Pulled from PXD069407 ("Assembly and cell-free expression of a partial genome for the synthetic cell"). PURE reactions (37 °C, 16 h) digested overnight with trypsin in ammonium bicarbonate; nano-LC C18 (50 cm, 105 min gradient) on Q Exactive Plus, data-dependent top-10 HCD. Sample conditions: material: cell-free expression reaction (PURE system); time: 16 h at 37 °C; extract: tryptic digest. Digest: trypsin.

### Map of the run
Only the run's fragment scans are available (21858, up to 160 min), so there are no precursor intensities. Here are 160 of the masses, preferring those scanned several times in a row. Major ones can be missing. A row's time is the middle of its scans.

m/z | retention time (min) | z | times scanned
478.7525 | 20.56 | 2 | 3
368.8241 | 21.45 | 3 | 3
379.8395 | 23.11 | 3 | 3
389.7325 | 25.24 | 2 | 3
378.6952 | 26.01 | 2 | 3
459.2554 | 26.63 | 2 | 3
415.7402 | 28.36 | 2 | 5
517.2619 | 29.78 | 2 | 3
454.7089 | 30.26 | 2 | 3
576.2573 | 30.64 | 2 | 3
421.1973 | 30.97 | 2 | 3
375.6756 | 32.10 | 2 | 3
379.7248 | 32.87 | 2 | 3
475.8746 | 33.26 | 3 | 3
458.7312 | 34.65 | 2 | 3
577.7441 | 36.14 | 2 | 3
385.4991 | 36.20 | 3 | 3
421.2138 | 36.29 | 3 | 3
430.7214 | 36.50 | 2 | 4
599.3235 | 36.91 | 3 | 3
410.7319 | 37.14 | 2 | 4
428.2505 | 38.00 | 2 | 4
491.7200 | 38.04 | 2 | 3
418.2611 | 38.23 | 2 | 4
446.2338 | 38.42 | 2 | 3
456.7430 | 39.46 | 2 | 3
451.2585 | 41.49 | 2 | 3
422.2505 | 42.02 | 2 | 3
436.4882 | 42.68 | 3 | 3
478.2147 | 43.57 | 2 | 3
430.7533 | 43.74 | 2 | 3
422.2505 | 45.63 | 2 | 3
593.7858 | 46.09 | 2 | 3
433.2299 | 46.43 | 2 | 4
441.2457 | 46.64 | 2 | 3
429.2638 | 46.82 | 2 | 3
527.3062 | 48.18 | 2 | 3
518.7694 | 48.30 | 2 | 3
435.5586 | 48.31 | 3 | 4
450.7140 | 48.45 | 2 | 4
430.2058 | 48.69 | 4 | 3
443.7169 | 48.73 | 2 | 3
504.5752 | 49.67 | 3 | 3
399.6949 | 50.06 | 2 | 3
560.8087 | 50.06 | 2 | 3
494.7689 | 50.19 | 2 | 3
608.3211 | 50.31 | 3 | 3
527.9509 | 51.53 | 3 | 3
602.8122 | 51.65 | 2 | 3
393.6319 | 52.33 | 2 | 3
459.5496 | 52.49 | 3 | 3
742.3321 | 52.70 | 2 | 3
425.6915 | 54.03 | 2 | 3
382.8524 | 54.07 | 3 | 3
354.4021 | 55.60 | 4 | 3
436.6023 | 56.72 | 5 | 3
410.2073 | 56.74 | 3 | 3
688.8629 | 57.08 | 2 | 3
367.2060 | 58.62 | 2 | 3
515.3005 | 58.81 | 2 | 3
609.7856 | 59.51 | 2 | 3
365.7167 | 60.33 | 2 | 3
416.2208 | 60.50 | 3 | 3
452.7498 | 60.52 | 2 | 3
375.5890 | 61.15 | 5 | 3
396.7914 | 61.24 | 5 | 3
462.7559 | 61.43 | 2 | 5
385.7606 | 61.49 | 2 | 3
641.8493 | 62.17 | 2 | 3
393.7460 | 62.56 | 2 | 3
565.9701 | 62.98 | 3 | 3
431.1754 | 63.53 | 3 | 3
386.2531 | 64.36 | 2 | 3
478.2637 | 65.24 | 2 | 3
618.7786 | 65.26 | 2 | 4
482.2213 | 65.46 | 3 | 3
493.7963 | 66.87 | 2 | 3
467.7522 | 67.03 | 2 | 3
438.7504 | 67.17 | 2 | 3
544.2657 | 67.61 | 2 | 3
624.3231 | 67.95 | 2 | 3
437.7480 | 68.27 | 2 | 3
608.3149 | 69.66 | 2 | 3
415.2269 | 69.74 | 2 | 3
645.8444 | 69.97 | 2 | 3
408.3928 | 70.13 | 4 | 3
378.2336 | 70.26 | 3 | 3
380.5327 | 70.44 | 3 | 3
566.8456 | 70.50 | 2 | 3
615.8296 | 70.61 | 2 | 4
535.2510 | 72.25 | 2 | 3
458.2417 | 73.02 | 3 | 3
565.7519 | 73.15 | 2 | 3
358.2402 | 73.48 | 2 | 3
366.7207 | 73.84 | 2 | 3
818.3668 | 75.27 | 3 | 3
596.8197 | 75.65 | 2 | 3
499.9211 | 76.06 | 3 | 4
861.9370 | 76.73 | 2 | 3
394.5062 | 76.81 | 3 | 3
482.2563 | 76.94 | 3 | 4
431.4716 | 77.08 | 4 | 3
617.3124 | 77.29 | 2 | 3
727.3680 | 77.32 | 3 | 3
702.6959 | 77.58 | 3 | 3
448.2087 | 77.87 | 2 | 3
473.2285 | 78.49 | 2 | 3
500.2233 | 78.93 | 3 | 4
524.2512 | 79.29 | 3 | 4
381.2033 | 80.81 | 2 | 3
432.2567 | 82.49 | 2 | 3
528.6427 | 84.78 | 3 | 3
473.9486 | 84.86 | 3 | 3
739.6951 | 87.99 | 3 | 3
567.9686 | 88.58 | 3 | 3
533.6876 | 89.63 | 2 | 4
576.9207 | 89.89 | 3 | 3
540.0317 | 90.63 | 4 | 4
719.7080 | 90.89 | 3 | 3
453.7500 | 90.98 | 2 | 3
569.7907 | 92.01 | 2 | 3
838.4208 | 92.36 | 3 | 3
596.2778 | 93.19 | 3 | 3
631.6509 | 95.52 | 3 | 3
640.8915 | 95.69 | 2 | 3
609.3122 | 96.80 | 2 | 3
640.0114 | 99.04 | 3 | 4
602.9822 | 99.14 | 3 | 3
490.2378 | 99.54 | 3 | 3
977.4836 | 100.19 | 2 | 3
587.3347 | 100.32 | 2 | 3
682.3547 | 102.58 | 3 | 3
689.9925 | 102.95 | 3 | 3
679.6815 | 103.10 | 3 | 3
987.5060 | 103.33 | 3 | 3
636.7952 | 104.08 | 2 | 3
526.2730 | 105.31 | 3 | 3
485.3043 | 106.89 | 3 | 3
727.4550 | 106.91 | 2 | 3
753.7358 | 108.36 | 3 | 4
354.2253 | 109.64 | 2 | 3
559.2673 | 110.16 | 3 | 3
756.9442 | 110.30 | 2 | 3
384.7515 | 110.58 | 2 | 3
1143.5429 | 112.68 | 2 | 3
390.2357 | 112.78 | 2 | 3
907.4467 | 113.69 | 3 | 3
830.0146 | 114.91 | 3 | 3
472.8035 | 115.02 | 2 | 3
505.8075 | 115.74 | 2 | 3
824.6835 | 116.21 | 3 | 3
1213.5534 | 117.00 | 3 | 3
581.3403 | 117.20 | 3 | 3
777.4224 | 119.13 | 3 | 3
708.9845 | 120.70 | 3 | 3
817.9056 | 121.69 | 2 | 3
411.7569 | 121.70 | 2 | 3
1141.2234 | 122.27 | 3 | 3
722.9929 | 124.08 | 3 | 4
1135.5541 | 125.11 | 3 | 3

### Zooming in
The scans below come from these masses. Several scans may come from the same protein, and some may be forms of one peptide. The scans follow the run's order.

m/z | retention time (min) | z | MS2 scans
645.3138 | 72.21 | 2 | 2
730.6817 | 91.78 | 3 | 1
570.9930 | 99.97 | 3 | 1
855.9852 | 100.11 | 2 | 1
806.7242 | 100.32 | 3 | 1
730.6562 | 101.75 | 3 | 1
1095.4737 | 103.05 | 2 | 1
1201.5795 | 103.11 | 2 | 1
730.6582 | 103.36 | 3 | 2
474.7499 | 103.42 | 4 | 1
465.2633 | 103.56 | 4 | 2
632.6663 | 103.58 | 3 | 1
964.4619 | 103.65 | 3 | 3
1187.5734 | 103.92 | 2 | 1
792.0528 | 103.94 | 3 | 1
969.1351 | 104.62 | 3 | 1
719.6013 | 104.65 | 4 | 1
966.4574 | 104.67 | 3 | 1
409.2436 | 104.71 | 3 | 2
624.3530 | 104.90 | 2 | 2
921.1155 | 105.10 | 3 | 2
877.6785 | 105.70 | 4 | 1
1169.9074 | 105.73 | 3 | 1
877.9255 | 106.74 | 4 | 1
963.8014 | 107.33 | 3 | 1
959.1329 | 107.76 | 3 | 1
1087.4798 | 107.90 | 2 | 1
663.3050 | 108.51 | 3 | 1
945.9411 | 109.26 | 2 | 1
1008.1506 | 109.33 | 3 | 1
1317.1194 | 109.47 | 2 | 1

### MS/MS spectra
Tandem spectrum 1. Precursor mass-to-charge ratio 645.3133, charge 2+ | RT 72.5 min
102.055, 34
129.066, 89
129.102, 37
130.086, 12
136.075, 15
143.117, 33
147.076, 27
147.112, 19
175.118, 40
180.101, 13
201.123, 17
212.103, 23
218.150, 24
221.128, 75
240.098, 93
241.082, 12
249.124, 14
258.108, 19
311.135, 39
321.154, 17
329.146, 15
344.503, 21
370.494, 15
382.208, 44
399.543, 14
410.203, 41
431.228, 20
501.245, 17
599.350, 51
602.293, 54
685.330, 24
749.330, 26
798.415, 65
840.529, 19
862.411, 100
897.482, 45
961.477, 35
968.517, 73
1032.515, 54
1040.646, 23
Explained peaks:
862.411  y6
240.098  b2-H2O
968.517  y8-CH4SO
798.415  y6-CH4SO
1032.515  y8
602.293  y4
897.482  y7-CH4SO
410.203  b4-H2O
175.118  y1
311.135  b3-H2O
961.477  y7
102.055  a1
749.330  y5
685.330  y5-CH4SO
431.228  AVLM(ox) internal
258.108  b2
501.245  y3
321.154  y2-NH3
136.075  Imm-Y
329.146  b3
241.082  b2-NH3
Plausible peptides:
1. EQAVLM(ox)TYYR, 0.99

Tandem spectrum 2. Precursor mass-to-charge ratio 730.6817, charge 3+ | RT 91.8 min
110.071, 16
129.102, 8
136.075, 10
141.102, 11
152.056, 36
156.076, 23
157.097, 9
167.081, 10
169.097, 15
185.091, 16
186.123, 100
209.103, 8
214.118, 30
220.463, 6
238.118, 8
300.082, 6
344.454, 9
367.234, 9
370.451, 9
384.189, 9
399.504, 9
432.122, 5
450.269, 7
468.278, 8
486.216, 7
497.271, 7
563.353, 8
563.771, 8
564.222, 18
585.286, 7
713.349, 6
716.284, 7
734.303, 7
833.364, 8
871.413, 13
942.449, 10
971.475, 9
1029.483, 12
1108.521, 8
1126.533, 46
Explained peaks:
186.123  a2
1126.533  y11
214.118  b2
156.076  y1
110.071  Imm-H
185.091  PS internal
871.413  y8
1029.483  y10
136.075  Imm-Y
942.449  y9
167.081  PS-H2O internal
157.097  PS-CO internal
384.189  y3
1108.521  y11-H2O
563.771  y11++
497.271  y4
713.349  y6
Plausible peptides:
1. NVPYSTDSTVPSASASELIDH, 0.90

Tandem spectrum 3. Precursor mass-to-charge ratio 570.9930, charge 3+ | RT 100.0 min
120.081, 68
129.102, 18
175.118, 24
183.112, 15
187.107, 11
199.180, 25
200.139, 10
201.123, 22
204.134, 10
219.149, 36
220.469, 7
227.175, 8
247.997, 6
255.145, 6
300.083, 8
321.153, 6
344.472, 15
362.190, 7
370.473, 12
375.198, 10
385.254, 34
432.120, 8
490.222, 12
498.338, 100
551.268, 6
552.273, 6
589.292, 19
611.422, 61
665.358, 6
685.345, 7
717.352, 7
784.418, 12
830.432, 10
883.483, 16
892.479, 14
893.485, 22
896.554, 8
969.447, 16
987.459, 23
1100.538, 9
Explained peaks:
498.338  y4
611.422  y5
385.254  y3
199.180  II-CO internal
175.118  y1
987.459  b9
201.123  a2
969.447  b9-H2O
1100.538  b10
896.554  y8
227.175  II internal
255.145  y2-NH3
Plausible peptides:
1. EVEKDTIGDIIILPR, 0.90

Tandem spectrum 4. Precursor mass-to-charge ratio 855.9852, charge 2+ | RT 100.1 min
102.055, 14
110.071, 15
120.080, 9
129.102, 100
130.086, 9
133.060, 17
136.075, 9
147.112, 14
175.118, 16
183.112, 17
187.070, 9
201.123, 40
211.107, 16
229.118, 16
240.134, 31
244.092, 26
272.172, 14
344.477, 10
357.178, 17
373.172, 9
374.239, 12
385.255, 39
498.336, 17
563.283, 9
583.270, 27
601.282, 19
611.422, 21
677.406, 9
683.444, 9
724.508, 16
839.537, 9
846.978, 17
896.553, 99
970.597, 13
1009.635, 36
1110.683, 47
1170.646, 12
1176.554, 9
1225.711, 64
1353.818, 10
Same neutral mass as scan 3, at another charge and at about the same time. The peaks in common include that scan's y1, y3, y4, y5 and y8.
Explained peaks:
896.553  y8
1225.711  y11
1110.683  y10
201.123  a2
385.255  y3
1009.635  y9
583.270  b5-H2O
611.422  y5
601.282  b5
846.978  p-H2O++
498.336  y4
175.118  y1
724.508  y6
229.118  b2
211.107  b2-H2O
272.172  y2
102.055  a1
1353.818  y12
839.537  y7
373.172  EKD internal
677.406  y12++
Plausible peptides:
1. EVEKDTIGDIIILPR, 0.99

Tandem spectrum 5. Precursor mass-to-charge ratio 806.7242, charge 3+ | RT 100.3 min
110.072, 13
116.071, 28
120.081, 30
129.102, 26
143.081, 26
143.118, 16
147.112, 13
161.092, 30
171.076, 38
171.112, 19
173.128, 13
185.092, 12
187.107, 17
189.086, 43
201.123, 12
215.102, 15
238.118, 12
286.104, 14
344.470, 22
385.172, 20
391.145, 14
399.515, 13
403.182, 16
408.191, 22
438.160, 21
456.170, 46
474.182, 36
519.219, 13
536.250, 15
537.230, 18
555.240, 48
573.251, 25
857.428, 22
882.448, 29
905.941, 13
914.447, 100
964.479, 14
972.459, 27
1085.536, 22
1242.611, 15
Explained peaks:
914.447  y17++
189.086  b2
171.076  b2-H2O
474.182  b5-H2O
161.092  a2
882.448  y17-CH4SO++
972.459  y8
129.102  y1-H2O
573.251  b6-H2O
857.428  y7
1085.536  y9
408.191  y3
403.182  DSTV internal
536.250  y4
286.104  b3-H2O
391.145  b4
110.072  Imm-H
519.219  y4-NH3
173.128  TV-CO internal
905.941  y17-NH3++
147.112  y1
185.092  PS internal
201.123  TV internal
Plausible peptides:
1. STDSTVPSASASELIDHALQM(ox)NK, 0.90

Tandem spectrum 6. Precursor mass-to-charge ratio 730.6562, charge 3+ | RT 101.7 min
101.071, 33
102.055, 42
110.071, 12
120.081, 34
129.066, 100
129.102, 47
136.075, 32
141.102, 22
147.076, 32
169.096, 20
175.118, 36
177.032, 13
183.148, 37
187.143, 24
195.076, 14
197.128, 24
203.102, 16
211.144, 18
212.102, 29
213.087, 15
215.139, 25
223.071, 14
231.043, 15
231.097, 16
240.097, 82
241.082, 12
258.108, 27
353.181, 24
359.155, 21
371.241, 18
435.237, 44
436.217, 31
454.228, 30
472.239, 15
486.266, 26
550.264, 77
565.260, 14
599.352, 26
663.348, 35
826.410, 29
Explained peaks:
240.097  b2-H2O
550.264  y4
435.237  y3
102.055  a1
175.118  y1
663.348  y5
101.071  Imm-Q
136.075  Imm-Y
454.228  b4-H2O
826.410  y6
258.108  b2
486.266  y4-CH4SO
599.352  y5-CH4SO
215.139  LT internal
187.143  LT-CO internal
353.181  b3-H2O
197.128  LT-H2O internal
359.155  TEQ internal
371.241  y3-CH4SO
203.102  TE-CO internal
231.097  TE internal
472.239  b4
213.087  TE-H2O internal
241.082  b2-NH3
Plausible peptides:
1. EQLTEQLNC(gsh)YLDLM(ox)R, 0.85

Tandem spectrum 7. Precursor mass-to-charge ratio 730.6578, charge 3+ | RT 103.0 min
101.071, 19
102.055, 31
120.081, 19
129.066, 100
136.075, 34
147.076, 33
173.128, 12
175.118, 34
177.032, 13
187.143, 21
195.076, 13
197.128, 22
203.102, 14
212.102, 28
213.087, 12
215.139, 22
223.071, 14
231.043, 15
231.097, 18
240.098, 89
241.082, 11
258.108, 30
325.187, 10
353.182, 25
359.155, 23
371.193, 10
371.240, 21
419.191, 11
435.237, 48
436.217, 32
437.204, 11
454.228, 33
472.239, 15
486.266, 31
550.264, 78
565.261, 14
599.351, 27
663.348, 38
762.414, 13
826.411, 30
The same precursor as scan 6. Shared peaks include that scan's b2, b4, y1, y3, y4, y5 and y6.
Explained peaks:
240.098  b2-H2O
550.264  y4
435.237  y3
663.348  y5
175.118  y1
136.075  Imm-Y
454.228  b4-H2O
102.055  a1
486.266  y4-CH4SO
826.411  y6
258.108  b2
599.351  y5-CH4SO
353.182  b3-H2O
359.155  TEQ internal
197.128  LT-H2O internal
215.139  LT internal
371.240  y3-CH4SO
187.143  LT-CO internal
101.071  Imm-Q
231.097  TE internal
472.239  b4
203.102  TE-CO internal
762.414  y6-CH4SO
213.087  TE-H2O internal
241.082  b2-NH3
371.193  b3
Plausible peptides:
1. EQLTEQLNC(gsh)YLDLM(ox)R, 0.85

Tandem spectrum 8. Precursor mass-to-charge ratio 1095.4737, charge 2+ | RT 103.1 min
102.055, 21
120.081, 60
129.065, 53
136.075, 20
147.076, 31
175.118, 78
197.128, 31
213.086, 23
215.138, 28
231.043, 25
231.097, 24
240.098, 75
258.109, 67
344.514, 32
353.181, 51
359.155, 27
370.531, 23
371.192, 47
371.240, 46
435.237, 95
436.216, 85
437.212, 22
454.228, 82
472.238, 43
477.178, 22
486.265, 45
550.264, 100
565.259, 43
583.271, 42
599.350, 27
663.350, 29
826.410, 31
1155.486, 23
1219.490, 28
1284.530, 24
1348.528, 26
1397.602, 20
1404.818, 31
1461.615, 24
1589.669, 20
The same neutral mass as scan 6, at another charge. The peaks in common include scan 6's b2, b4, y1, y3, y4, y5 and y6.
Explained peaks:
550.264  y4
435.237  y3
454.228  b4-H2O
175.118  y1
240.098  b2-H2O
258.109  b2
353.181  b3-H2O
371.192  b3
371.240  y3-CH4SO
486.265  y4-CH4SO
472.238  b4
583.271  b5-H2O
826.410  y6
197.128  LT-H2O internal
663.350  y5
215.138  LT internal
359.155  TEQ internal
599.350  y5-CH4SO
1348.528  y8
1284.530  y8-CH4SO
1461.615  y9
231.097  TE internal
213.086  TE-H2O internal
102.055  a1
136.075  Imm-Y
1589.669  y10
Plausible peptides:
1. EQLTEQLNC(gsh)YLDLM(ox)R, 0.90

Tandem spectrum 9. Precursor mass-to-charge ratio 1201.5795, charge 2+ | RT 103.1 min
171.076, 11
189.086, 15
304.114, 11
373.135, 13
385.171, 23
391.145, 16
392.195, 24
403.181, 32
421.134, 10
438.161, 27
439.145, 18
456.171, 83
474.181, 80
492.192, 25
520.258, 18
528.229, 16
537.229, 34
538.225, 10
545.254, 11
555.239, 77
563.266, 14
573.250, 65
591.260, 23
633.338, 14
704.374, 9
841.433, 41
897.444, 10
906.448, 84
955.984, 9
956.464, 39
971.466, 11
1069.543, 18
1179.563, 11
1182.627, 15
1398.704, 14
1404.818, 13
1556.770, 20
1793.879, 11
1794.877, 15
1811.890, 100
Relative to scan 5, this peptide measures about 16.01 Da lighter. Recurring here: that scan's b2 and b4. Moved by the same mass, divided by the ion's charge: that scan's y3 to 392.195, y7 to 841.433, y8 to 956.464, y9 to 1069.543, y17++ to 906.448.
Explained peaks:
1811.890  y17
906.448  y17++
474.181  b5-H2O
573.250  b6-H2O
841.433  y7
956.464  y8
403.181  DSTV internal
492.192  b5
392.195  y3
591.260  b6
1556.770  y14
520.258  y4
1069.543  y9
391.145  b4
189.086  b2
1182.627  y10
1794.877  y17-NH3
1398.704  y12
633.338  y5
563.266  a6
373.135  b4-H2O
304.114  b3
171.076  b2-H2O
1793.879  y17-H2O
897.444  y17-H2O++
704.374  y6
955.984  y18++
Plausible peptides:
1. STDSTVPSASASELIDHALQMNK, 0.99

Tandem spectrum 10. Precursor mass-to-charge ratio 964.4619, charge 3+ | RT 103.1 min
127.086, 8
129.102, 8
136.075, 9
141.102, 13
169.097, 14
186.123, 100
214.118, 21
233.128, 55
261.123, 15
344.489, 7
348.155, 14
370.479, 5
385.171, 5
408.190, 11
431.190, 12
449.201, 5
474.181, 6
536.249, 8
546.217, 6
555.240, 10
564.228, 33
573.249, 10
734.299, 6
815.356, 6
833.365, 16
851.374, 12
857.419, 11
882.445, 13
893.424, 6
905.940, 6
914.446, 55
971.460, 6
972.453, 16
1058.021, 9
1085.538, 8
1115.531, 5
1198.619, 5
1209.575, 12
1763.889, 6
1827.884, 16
Compared with scan 5, the neutral mass is about 473.21 Da heavier. The peaks in common include that scan's y3, y4, y7, y8, y9 and y17++.
Explained peaks:
186.123  a2
233.128  PY-CO internal
914.446  y17++
564.228  PYSTD internal
214.118  b2
972.453  y8
1827.884  y17
261.123  PY internal
348.155  PYS internal
882.445  y17-CH4SO++
1209.575  y23++
857.419  y7
408.190  y3
1058.021  y20++
136.075  Imm-Y
1085.538  y9
536.249  y4
129.102  y1-H2O
893.424  y25+++
905.940  y17-NH3++
1763.889  y17-CH4SO
1198.619  y10
449.201  PYST internal
1115.531  y21++
Plausible peptides:
1. NVPYSTDSTVPSASASELIDHALQM(ox)NK, 0.90

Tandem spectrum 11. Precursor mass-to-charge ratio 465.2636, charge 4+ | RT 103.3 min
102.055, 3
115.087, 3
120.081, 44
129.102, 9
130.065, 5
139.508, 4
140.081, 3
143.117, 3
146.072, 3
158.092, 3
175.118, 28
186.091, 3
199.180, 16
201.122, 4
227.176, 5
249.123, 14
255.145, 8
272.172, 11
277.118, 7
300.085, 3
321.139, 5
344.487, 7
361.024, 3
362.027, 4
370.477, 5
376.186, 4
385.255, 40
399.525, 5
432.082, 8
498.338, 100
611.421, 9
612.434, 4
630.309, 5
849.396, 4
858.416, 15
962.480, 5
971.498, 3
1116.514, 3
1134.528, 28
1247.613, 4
Against scan 3, the neutral mass is about 147.07 Da heavier. Shared peaks include that scan's y1, y3, y4 and y5. Moved by the same mass: scan 3's b9 to 1134.528 (b10 here), b10 to 1247.613 (b11 here).
Explained peaks:
498.338  y4
120.081  Imm-F
385.255  y3
175.118  y1
1134.528  b10
199.180  II-CO internal
249.123  a2
272.172  y2
611.421  y5
255.145  y2-NH3
277.118  b2
962.480  b8
227.176  II internal
1247.613  b11
376.186  b3
849.396  b7
1116.514  b10-H2O
102.055  Imm-E
158.092  y1-NH3
Plausible peptides:
1. FEVEKDTIGDIIILPR, 0.99

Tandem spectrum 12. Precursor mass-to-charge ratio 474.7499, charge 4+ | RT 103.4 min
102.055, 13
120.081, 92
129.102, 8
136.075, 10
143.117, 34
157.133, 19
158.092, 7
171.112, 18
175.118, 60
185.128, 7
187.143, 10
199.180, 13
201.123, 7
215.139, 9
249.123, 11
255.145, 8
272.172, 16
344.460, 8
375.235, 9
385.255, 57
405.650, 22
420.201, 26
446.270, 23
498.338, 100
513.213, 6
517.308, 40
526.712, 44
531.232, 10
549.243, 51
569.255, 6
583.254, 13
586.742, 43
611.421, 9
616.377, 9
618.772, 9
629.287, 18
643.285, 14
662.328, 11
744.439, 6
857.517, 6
Explained peaks:
498.338  y4
120.081  Imm-F
175.118  y1
385.255  y3
586.742  b10++
143.117  IG-CO internal
171.112  IG internal
272.172  y2
643.285  b11++
102.055  Imm-E
249.123  a2
187.143  TI-CO internal
611.421  y5
215.139  TI internal
255.145  y2-NH3
158.092  y1-NH3
Plausible peptides:
1. FEVEKDTIGDIIILPR with a calcium ion in place of two protons (+37.947 Da); the site is not settled, 0.40

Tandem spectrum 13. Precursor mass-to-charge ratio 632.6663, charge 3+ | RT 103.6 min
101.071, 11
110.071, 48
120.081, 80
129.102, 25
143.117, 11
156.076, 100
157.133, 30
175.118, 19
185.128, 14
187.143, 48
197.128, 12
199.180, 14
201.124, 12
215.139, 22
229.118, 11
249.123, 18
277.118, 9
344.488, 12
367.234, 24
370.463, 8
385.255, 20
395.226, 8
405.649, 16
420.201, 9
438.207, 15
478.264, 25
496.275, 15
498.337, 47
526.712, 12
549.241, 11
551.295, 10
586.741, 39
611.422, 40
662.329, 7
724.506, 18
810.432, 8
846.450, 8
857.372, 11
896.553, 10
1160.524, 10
Explained peaks:
120.081  Imm-F
498.337  y4
611.422  y5
586.741  b10++
385.255  y3
175.118  y1
724.506  y6
249.123  a2
896.553  y8
277.118  b2
810.432  y14++
Plausible peptides:
1. FEVEKDTIGDIIILPR + a calcium ion in place of two protons (+37.947 Da) (site open), 0.40

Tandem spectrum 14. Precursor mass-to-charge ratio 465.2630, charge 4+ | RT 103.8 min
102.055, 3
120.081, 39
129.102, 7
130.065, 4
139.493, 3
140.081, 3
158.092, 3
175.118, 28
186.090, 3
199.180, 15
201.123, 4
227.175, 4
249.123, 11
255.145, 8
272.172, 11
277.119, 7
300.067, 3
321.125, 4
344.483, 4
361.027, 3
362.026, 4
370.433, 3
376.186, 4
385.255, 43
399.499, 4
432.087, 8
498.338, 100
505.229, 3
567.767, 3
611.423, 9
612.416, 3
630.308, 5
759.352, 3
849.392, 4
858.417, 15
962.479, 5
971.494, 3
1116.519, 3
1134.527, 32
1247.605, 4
Same precursor as scan 11. The peaks in common include scan 11's b8, b10, b11, y1, y2, y3, y4 and y5.
Explained peaks:
498.338  y4
385.255  y3
120.081  Imm-F
1134.527  b10
175.118  y1
199.180  II-CO internal
249.123  a2
272.172  y2
611.423  y5
255.145  y2-NH3
277.119  b2
962.479  b8
376.186  b3
227.175  II internal
849.392  b7
1247.605  b11
567.767  b10++
158.092  y1-NH3
505.229  b4
1116.519  b10-H2O
102.055  Imm-E
Plausible peptides:
1. FEVEKDTIGDIIILPR, 0.99

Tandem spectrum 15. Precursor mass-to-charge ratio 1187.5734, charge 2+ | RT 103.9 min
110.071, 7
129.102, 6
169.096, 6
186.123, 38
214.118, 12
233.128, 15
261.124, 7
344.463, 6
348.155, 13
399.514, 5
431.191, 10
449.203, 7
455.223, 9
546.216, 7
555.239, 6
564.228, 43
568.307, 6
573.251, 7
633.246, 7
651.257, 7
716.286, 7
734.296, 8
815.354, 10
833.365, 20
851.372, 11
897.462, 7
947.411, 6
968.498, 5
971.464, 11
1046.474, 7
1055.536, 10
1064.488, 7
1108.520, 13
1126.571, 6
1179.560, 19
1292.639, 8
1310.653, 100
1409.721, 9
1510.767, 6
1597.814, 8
Against scan 2, this peptide measures about 184.11 Da heavier. The peaks in common include that scan's b2. Shifted by that mass: scan 2's y3 to 568.307 (y5 here), y6 to 897.462 (y8 here), y8 to 1055.536 (y10 here), y9 to 1126.571 (y11 here), y11 to 1310.653 (y13 here).
Explained peaks:
1310.653  y13
564.228  PYSTD internal
186.123  a2
233.128  PY-CO internal
348.155  PYS internal
214.118  b2
1055.536  y10
455.223  y4
1409.721  y14
1292.639  y13-H2O
1597.814  y16
1046.474  b10-H2O
1064.488  b10
897.462  y8
261.124  PY internal
449.203  PYST internal
110.071  Imm-H
651.257  PYSTDS internal
1510.767  y15
568.307  y5
947.411  b9-H2O
1126.571  y11
968.498  y9
Plausible peptides:
1. NVPYSTDSTVPSASASELIDHAL, 0.99

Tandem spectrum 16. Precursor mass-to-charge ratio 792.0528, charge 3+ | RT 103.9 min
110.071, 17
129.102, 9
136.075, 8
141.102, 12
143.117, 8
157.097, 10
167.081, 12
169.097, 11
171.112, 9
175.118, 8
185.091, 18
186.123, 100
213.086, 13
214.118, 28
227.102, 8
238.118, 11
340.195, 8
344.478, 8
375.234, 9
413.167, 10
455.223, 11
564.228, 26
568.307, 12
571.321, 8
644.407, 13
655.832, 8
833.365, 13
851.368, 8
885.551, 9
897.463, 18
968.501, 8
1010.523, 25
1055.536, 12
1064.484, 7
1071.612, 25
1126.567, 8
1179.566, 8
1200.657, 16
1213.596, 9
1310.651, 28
Same neutral mass as scan 15, at another charge and at about the same time. Recurring here: that scan's b10, y4, y5, y8, y9, y10, y11 and y13.
Explained peaks:
186.123  a2
214.118  b2
1310.651  y13
564.228  PYSTD internal
185.091  PS internal
897.463  y8
110.071  Imm-H
167.081  PS-H2O internal
568.307  y5
1055.536  y10
455.223  y4
157.097  PS-CO internal
1213.596  y12
655.832  y13++
136.075  Imm-Y
340.195  y3
968.501  y9
1126.567  y11
1064.484  b10
Plausible peptides:
1. NVPYSTDSTVPSASASELIDHAL, 0.90

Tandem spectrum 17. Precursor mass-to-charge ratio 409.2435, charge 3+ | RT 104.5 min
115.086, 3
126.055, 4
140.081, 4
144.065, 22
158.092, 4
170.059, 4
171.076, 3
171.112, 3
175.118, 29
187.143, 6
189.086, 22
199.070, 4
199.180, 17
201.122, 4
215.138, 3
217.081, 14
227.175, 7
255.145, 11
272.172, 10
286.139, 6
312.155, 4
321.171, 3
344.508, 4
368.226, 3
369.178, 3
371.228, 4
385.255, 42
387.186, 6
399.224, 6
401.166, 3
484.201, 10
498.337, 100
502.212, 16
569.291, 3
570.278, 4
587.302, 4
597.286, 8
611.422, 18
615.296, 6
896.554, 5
Compared with scan 4, the neutral mass is about 485.25 Da lighter. The peaks in common include scan 4's y1, y2, y3, y4, y5 and y8.
Explained peaks:
498.337  y4
385.255  y3
175.118  y1
189.086  a2
611.422  y5
199.180  II-CO internal
502.212  b5
217.081  b2
255.145  y2-NH3
272.172  y2
484.201  b5-H2O
597.286  b6-H2O
227.175  II internal
286.139  IGD internal
615.296  b6
387.186  b4
187.143  TI-CO internal
399.224  IGDI internal
896.554  y8
199.070  b2-H2O
587.302  a6
312.155  b3-H2O
158.092  y1-NH3
215.138  TI internal
171.112  IG internal
368.226  y3-NH3
369.178  b4-H2O
Plausible peptides:
1. DTIGDIIILPR, 0.99

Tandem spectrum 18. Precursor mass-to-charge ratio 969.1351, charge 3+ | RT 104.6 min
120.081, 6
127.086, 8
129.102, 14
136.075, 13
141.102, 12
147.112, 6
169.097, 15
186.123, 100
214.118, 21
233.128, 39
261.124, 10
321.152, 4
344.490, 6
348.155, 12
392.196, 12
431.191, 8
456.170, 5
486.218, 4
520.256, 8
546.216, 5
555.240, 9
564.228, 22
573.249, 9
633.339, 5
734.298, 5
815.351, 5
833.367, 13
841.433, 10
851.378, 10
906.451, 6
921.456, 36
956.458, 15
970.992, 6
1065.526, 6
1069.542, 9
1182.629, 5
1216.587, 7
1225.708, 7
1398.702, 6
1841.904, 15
Explained peaks:
186.123  a2
233.128  PY-CO internal
921.456  y17++
564.228  PYSTD internal
214.118  b2
1841.904  y17
956.458  y8
129.102  y1-H2O
136.075  Imm-Y
348.155  PYS internal
392.196  y3
261.124  PY internal
841.433  y7
1069.542  y9
520.256  y4
1216.587  y23++
147.112  y1
970.992  y18++
633.339  y5
1182.629  y10
Plausible peptides:
1. NVPYSTDSTVP(ox)SASASE(me)LIDHALQMNK, 0.40

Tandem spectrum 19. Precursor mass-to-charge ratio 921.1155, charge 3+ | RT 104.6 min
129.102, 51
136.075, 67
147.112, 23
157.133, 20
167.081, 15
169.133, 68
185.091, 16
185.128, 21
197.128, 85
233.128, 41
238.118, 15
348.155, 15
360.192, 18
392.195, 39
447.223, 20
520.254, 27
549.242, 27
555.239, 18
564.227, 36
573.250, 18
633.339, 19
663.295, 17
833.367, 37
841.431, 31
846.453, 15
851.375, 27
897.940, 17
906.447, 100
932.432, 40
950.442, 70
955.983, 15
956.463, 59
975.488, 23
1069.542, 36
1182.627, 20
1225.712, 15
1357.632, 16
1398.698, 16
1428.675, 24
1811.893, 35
Against scan 9, the neutral mass is about 359.18 Da heavier. The peaks in common include that scan's y7, y8, y9, y10, y12, y17, y17++ and y18++. Moved by the same mass: scan 9's b3 to 663.295 (b6 here), b5 to 851.375 (b8 here), b6 to 950.442 (b9 here).
Explained peaks:
906.447  y17++
197.128  b2
950.442  b9
169.133  a2
136.075  Imm-Y
956.463  y8
129.102  y1-H2O
932.432  b9-H2O
392.195  y3
833.367  b8-H2O
564.227  PYSTD internal
1069.542  y9
1811.893  y17
841.431  y7
851.375  b8
520.254  y4
147.112  y1
185.128  AL internal
157.133  AL-CO internal
1182.627  y10
447.223  b4
633.339  y5
360.192  b3
897.940  y17-NH3++
663.295  b6
1398.698  y12
185.091  PS internal
955.983  y18++
167.081  PS-H2O internal
348.155  PYS internal
Plausible peptides:
1. VPYSTDSTVPSASASELIDHALQMNK, 0.95

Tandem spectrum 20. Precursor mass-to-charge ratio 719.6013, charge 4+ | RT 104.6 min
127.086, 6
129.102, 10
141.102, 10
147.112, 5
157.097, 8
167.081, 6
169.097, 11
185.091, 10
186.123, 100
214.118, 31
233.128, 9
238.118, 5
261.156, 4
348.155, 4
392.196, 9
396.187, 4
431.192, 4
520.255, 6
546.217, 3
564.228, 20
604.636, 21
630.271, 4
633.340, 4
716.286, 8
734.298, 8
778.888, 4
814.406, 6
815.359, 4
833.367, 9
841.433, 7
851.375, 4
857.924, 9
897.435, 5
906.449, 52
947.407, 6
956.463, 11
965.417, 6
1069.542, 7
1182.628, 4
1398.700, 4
Relative to scan 10, this peptide measures about 15.99 Da lighter. Recurring here: scan 10's b2. Shifted by that mass: that scan's y3 to 392.196, y4 to 520.255, y7 to 841.433, y8 to 956.463, y9 to 1069.542.
Explained peaks:
186.123  a2
906.449  y17++
214.118  b2
604.636  y17+++
564.228  PYSTD internal
956.463  y8
185.091  PS internal
129.102  y1-H2O
392.196  y3
857.924  y16++
157.097  PS-CO internal
841.433  y7
1069.542  y9
167.081  PS-H2O internal
814.406  y15++
965.417  b9
520.255  y4
947.407  b9-H2O
147.112  y1
633.340  y5
1182.628  y10
261.156  y2
778.888  y14++
1398.700  y12
348.155  PYS internal
Plausible peptides:
1. NVPYSTDSTVPSASASELIDHALQMNK, 0.99

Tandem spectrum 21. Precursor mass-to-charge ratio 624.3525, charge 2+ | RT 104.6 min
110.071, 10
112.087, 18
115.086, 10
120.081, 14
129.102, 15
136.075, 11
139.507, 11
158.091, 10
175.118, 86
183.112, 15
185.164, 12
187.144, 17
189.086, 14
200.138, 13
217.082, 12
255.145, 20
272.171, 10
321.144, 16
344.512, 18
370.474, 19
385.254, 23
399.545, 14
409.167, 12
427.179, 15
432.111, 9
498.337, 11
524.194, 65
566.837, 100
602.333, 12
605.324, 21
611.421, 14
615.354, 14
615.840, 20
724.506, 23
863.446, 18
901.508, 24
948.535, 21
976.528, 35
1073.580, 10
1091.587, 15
Against scan 17, this peptide measures about 21.98 Da heavier. Shared peaks include scan 17's b2, y1, y2, y3, y4 and y5. Moved by the same mass: scan 17's b5 to 524.194.
Explained peaks:
566.837  y10++
175.118  y1
524.194  b5
976.528  b9
901.508  y8-NH3
385.254  y3
724.506  y6
948.535  a9
255.145  y2-NH3
615.840  p-NH3++
112.087  Imm-R-NH3
863.446  b8
189.086  a2
611.421  y5
409.167  TIGD(na) internal
217.082  b2
498.337  y4
1073.580  b10
158.091  y1-NH3
272.171  y2
Plausible peptides:
1. DTIGDIIILPR + a sodium ion in place of a proton (+21.982 Da) (site open), 0.90

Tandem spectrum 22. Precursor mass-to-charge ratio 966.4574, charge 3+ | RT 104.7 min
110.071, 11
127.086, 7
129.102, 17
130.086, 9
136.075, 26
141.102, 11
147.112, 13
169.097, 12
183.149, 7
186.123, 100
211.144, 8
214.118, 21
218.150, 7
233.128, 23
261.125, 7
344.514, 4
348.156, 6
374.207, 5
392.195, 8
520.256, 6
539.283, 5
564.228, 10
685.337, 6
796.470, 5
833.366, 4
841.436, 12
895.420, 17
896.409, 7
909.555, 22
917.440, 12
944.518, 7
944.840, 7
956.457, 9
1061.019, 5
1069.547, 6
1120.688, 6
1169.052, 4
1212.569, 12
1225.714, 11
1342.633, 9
Explained peaks:
186.123  a2
136.075  Imm-Y
233.128  PY-CO internal
214.118  b2
895.420  y25+++
129.102  y1-H2O
147.112  y1
841.436  y7
917.440  y17++
1212.569  y23++
110.071  Imm-H
564.228  PYSTD internal
1342.633  y25++
130.086  y1-NH3
956.457  y8
392.195  y3
261.125  PY internal
1069.547  y9
348.156  PYS internal
520.256  y4
1061.019  y20++
1169.052  y22++
Plausible peptides:
1. NVPYSTDSTVPSASASELIDHALQMNK + a sodium ion in place of a proton (+21.982 Da) (site open), 0.40

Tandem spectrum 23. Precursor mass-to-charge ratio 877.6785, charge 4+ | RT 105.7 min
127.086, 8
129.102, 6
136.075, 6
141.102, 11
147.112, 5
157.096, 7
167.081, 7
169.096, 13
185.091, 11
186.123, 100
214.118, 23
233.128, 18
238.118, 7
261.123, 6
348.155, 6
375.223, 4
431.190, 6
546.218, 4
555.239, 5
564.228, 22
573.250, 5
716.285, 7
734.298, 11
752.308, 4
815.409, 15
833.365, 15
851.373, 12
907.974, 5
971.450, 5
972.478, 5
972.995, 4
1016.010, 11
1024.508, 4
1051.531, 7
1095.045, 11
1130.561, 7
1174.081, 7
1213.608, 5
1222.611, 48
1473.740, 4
Compared with scan 20, the neutral mass is about 632.31 Da heavier. The peaks in common include scan 20's b2 and y1. Shifted by that mass, divided by the ion's charge: scan 20's y3 to 1024.508 (y8 here), y7 to 1473.740 (y12 here), y14++ to 1095.045 (y19++ here), y15++ to 1130.561 (y20++ here), y16++ to 1174.081 (y21++ here).
Explained peaks:
186.123  a2
1222.611  y22++
214.118  b2
564.228  PYSTD internal
233.128  PY-CO internal
815.409  y22+++
1016.010  y17++
185.091  PS internal
1095.045  y19++
1174.081  y21++
1130.561  y20++
167.081  PS-H2O internal
157.096  PS-CO internal
1051.531  y18++
348.155  PYS internal
129.102  y1-H2O
136.075  Imm-Y
261.123  PY internal
147.112  y1
1213.608  y22-H2O++
907.974  y15++
1473.740  y12
375.223  y3
1024.508  y8
Plausible peptides:
1. NVPYSTDSTVPSASASELIDHALQMNKFEVEK, 0.90

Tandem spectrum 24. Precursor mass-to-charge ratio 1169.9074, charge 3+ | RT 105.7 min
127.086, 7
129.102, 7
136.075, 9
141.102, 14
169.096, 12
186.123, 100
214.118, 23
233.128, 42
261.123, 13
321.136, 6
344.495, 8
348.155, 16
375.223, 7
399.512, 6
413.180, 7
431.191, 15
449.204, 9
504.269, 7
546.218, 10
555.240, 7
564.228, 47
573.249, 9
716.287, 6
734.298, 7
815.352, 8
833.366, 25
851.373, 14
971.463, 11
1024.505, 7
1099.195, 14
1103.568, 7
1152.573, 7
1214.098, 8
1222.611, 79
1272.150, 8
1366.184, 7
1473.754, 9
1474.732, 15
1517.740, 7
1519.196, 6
The same neutral mass as scan 23, in a different charge state and at about the same time. The peaks in common include scan 23's b2, y3, y8, y12 and y22++.
Explained peaks:
186.123  a2
1222.611  y22++
564.228  PYSTD internal
233.128  PY-CO internal
214.118  b2
348.155  PYS internal
261.123  PY internal
1473.754  y12
449.204  PYST internal
136.075  Imm-Y
1272.150  y23++
1214.098  y22-NH3++
375.223  y3
504.269  y4
1024.505  y8
1366.184  y25++
1152.573  y9
1517.740  y28++
129.102  y1-H2O
Plausible peptides:
1. NVPYSTDSTVPSASASELIDHALQMNKFEVEK, 0.90

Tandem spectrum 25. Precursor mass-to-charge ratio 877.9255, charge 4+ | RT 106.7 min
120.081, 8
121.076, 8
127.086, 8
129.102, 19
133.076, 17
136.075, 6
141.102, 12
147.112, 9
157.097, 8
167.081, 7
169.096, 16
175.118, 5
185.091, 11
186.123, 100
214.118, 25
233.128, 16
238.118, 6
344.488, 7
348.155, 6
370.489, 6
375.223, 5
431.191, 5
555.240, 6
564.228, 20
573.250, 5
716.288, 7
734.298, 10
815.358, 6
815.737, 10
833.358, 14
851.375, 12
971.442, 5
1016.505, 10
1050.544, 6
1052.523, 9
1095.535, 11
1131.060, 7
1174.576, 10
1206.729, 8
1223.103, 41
Against scan 24, this peptide measures about 0.97 Da heavier. Recurring here: scan 24's b2 and y3. Moved by the same mass, divided by the ion's charge: that scan's y22++ to 1223.103.
Explained peaks:
186.123  a2
1223.103  y22++
214.118  b2
564.228  PYSTD internal
129.102  y1-H2O
1095.535  y19++
185.091  PS internal
815.737  y22+++
1174.576  y21++
1016.505  y17++
147.112  y1
120.081  Imm-F
157.097  PS-CO internal
167.081  PS-H2O internal
1131.060  y20++
348.155  PYS internal
136.075  Imm-Y
375.223  y3
Plausible peptides:
1. NVPYSTDSTVPSASASELIDHALQMN(deam)KFEVEK, 0.65
2. NVPYSTDSTVPSASASELIDHALQ(deam)MNKFEVEK, 0.05

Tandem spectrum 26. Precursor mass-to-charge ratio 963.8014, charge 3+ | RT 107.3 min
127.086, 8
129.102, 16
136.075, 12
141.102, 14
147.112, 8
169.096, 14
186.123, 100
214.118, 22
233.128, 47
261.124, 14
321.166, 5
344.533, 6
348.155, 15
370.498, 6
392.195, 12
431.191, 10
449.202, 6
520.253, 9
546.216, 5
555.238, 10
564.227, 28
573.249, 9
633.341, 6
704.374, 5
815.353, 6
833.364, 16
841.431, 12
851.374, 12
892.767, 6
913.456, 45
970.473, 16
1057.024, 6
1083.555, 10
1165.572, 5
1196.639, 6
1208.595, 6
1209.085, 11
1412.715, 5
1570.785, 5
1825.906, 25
Explained peaks: none
Plausible peptides: unknown

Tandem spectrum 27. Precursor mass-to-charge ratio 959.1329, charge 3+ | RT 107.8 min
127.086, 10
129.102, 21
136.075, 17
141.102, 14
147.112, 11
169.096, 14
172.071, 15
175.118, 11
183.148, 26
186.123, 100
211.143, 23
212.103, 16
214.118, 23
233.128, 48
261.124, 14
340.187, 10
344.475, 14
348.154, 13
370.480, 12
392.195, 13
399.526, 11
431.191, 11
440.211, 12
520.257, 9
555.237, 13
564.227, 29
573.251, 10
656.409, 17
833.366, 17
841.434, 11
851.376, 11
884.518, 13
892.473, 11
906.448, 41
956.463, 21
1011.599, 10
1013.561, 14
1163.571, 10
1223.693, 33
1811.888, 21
The same neutral mass as scan 20, in a different charge state, but 3 min later. The peaks in common include scan 20's b2, y1, y3, y4, y7, y8 and y17++.
Explained peaks:
186.123  a2
906.448  y17++
564.227  PYSTD internal
214.118  b2
129.102  y1-H2O
1811.888  y17
956.463  y8
136.075  Imm-Y
348.154  PYS internal
392.195  y3
841.434  y7
147.112  y1
520.257  y4
Plausible peptides:
1. NVPYSTDSTVPSASASELIDHALQMNK, 0.90

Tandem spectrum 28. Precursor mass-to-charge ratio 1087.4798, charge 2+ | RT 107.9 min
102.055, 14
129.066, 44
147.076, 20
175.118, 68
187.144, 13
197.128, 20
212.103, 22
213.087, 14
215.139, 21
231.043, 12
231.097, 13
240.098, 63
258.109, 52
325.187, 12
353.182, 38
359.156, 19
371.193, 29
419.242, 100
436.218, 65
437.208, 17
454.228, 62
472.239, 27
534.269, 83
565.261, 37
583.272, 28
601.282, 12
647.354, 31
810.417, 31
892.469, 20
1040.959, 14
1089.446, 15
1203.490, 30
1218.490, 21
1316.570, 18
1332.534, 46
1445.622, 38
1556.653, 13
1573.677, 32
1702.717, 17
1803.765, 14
Relative to scan 8, this peptide measures about 15.99 Da lighter. Shared peaks include that scan's b2, b3, b4 and y1. Moved by the same mass: scan 8's y3 to 419.242, y4 to 534.269, y5 to 647.354, y6 to 810.417, y8 to 1332.534.
Explained peaks:
419.242  y3
534.269  y4
175.118  y1
240.098  b2-H2O
454.228  b4-H2O
258.109  b2
1332.534  y8
353.182  b3-H2O
1445.622  y9
1573.677  y10
647.354  y5
810.417  y6
371.193  b3
583.272  b5-H2O
472.239  b4
1218.490  y7
215.139  LT internal
197.128  LT-H2O internal
359.156  TEQ internal
1702.717  y11
1803.765  y12
213.087  TE-H2O internal
102.055  a1
231.097  TE internal
187.144  LT-CO internal
1556.653  y10-NH3
601.282  b5
Plausible peptides:
1. EQLTEQLNC(gsh)YLDLMR, 0.90

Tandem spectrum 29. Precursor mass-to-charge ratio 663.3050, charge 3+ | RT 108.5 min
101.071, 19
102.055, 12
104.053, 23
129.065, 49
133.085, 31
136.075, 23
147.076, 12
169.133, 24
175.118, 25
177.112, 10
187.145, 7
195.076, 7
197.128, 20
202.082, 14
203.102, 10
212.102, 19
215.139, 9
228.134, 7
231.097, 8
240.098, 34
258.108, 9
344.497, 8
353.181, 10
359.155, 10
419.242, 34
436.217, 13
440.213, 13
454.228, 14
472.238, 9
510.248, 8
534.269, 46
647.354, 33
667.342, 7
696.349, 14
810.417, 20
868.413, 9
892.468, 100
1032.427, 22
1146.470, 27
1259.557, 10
Against scan 28, the neutral mass is about 186.05 Da lighter. Recurring here: that scan's b2, b4, y1, y3, y4, y5 and y6. Shifted by that mass: scan 28's y7 to 1032.427, y8 to 1146.470, y9 to 1259.557.
Explained peaks:
534.269  y4
240.098  b2-H2O
419.242  y3
647.354  y5
1146.470  y8
175.118  y1
136.075  Imm-Y
104.053  Imm-M
1032.427  y7
197.128  LT-H2O internal
810.417  y6
101.071  Imm-Q
454.228  b4-H2O
102.055  a1
359.155  TEQ internal
353.181  b3-H2O
203.102  TE-CO internal
1259.557  y9
258.108  b2
215.139  LT internal
472.238  b4
231.097  TE internal
187.145  LT-CO internal
228.134  LN internal
Plausible peptides:
1. EQLTEQLNC(cys)YLDLMR, 0.90

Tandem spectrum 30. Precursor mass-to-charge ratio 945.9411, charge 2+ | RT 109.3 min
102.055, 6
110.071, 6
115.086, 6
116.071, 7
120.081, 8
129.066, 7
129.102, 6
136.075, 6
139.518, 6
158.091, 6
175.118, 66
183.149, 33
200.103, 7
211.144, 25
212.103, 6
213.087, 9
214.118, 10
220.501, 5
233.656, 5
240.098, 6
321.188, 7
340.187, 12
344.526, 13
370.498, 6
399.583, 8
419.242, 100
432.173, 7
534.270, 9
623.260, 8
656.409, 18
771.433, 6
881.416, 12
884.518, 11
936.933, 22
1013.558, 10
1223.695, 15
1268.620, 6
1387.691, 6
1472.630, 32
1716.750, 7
Explained peaks: none
Plausible peptides: none found

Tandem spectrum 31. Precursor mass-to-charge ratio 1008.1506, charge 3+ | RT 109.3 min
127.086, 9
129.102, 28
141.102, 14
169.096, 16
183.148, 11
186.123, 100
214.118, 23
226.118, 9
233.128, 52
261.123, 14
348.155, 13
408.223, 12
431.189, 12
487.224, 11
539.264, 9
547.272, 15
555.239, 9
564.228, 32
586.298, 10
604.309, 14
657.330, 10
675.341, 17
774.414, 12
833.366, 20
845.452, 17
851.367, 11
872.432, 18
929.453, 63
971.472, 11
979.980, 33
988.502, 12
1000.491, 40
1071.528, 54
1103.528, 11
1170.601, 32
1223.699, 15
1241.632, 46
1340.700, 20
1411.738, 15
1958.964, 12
Relative to scan 27, the neutral mass is about 147.05 Da heavier. Shared peaks include that scan's b2. Shifted by that mass, divided by the ion's charge: that scan's y7 to 988.502 (y8 here), y8 to 1103.528 (y9 here), y17 to 1958.964 (y18 here), y17++ to 979.980 (y18++ here).
Explained peaks:
186.123  a2
1071.528  y20-NH3++
979.980  y18++
564.228  PYSTD internal
214.118  b2
348.155  PYS internal
988.502  y8
408.223  y3
1958.964  y18
1103.528  y9
971.472  y8-NH3
539.264  y4
Plausible peptides:
1. NVPYSTDSTVPSASASELIDHALQMNKF, 0.60

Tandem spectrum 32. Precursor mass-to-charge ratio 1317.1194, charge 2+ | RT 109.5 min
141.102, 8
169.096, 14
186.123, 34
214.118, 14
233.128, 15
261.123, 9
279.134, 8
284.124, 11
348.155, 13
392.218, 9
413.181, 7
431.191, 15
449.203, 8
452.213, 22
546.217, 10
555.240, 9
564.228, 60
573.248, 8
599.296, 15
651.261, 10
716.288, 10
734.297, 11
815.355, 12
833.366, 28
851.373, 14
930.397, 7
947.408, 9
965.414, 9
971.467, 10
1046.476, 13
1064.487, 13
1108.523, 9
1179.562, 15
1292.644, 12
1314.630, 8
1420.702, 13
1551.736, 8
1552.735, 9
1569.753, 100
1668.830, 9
Against scan 20, this peptide measures about 242.15 Da lighter. The peaks in common include that scan's b2 and b9. Shifted by that mass: that scan's y7 to 599.296 (y5 here).
Explained peaks:
1569.753  y15
564.228  PYSTD internal
186.123  a2
599.296  y5
214.118  b2
1046.476  b10-H2O
1064.487  b10
348.155  PYS internal
651.261  PYSTDS internal
965.414  b9
1552.735  y15-NH3
1668.830  y16
947.408  b9-H2O
449.203  PYST internal
1551.736  y15-H2O
1314.630  y12
Plausible peptides:
1. NVPYSTDSTVPSASASELIDHALQM, 0.60

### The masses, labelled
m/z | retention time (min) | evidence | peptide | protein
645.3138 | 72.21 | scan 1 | EQAVLM(ox)TYYR | plsB
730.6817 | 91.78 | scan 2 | NVPYSTDSTVPSASASELIDH | plsB
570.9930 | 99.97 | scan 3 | EVEKDTIGDIIILPR | plsB
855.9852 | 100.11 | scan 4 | EVEKDTIGDIIILPR | plsB
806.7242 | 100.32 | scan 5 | STDSTVPSASASELIDHALQM(ox)NK | plsB
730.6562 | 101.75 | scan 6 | EQLTEQLNC(gsh)YLDLM(ox)R | plsB
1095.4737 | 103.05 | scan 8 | EQLTEQLNC(gsh)YLDLM(ox)R | plsB
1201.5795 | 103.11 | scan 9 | STDSTVPSASASELIDHALQMNK | plsB
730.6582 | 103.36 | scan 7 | EQLTEQLNC(gsh)YLDLM(ox)R | plsB
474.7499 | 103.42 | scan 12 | FEVEKDTIGDIIILPR with a calcium ion in place of two protons (+37.947 Da); the site is not settled (only a guess) | plsB, if the peptide is right
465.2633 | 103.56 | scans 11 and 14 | FEVEKDTIGDIIILPR | plsB
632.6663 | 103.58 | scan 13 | FEVEKDTIGDIIILPR and a calcium ion in place of two protons (+37.947 Da), position not fixed by the fragments (only a guess) | plsB, if the peptide is right
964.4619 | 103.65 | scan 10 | NVPYSTDSTVPSASASELIDHALQM(ox)NK | plsB
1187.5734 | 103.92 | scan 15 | NVPYSTDSTVPSASASELIDHAL | plsB
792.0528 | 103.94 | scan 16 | NVPYSTDSTVPSASASELIDHAL | plsB
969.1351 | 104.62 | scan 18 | NVPYSTDSTVP(ox)SASASE(me)LIDHALQMNK (only a guess) | plsB, if the peptide is right
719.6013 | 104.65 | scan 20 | NVPYSTDSTVPSASASELIDHALQMNK | plsB
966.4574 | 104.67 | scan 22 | NVPYSTDSTVPSASASELIDHALQMNK with a sodium ion in place of a proton (+21.982 Da) (unlocalised) (only a guess) | plsB, if the peptide is right
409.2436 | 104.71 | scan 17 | DTIGDIIILPR | plsB
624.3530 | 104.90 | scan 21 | DTIGDIIILPR, carrying a sodium ion in place of a proton (+21.982 Da) at an undetermined site | plsB
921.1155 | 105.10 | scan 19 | VPYSTDSTVPSASASELIDHALQMNK | plsB
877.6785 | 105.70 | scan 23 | NVPYSTDSTVPSASASELIDHALQMNKFEVEK | plsB
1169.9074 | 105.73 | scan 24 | NVPYSTDSTVPSASASELIDHALQMNKFEVEK | plsB
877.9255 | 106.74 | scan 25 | NVPYSTDSTVPSASASELIDHALQMN(deam)KFEVEK (uncertain) | plsB, if the peptide is right
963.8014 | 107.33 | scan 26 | no label | -
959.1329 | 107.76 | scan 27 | NVPYSTDSTVPSASASELIDHALQMNK | plsB
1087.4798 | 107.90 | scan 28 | EQLTEQLNC(gsh)YLDLMR | plsB
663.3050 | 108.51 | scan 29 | EQLTEQLNC(cys)YLDLMR | plsB
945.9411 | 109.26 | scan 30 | no label | -
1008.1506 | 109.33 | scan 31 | NVPYSTDSTVPSASASELIDHALQMNKF (uncertain) | plsB, if the peptide is right
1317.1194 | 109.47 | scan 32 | NVPYSTDSTVPSASASELIDHALQM (uncertain) | plsB, if the peptide is right

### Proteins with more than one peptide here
- Scans 1, 2, 3, 4, 5, 6, 7, 8, 9, 10, 11, 14, 15, 16, 17, 19, 20, 21, 23, 24, 27, 28 and 29: 11 peptides of Glycerol-3-phosphate acyltransferase (plsB, P0A7A7, Escherichia coli). These scans cover residues 543-610 of its 807 residues. Scans 12, 13, 18, 22, 25, 31 and 32 may belong here too.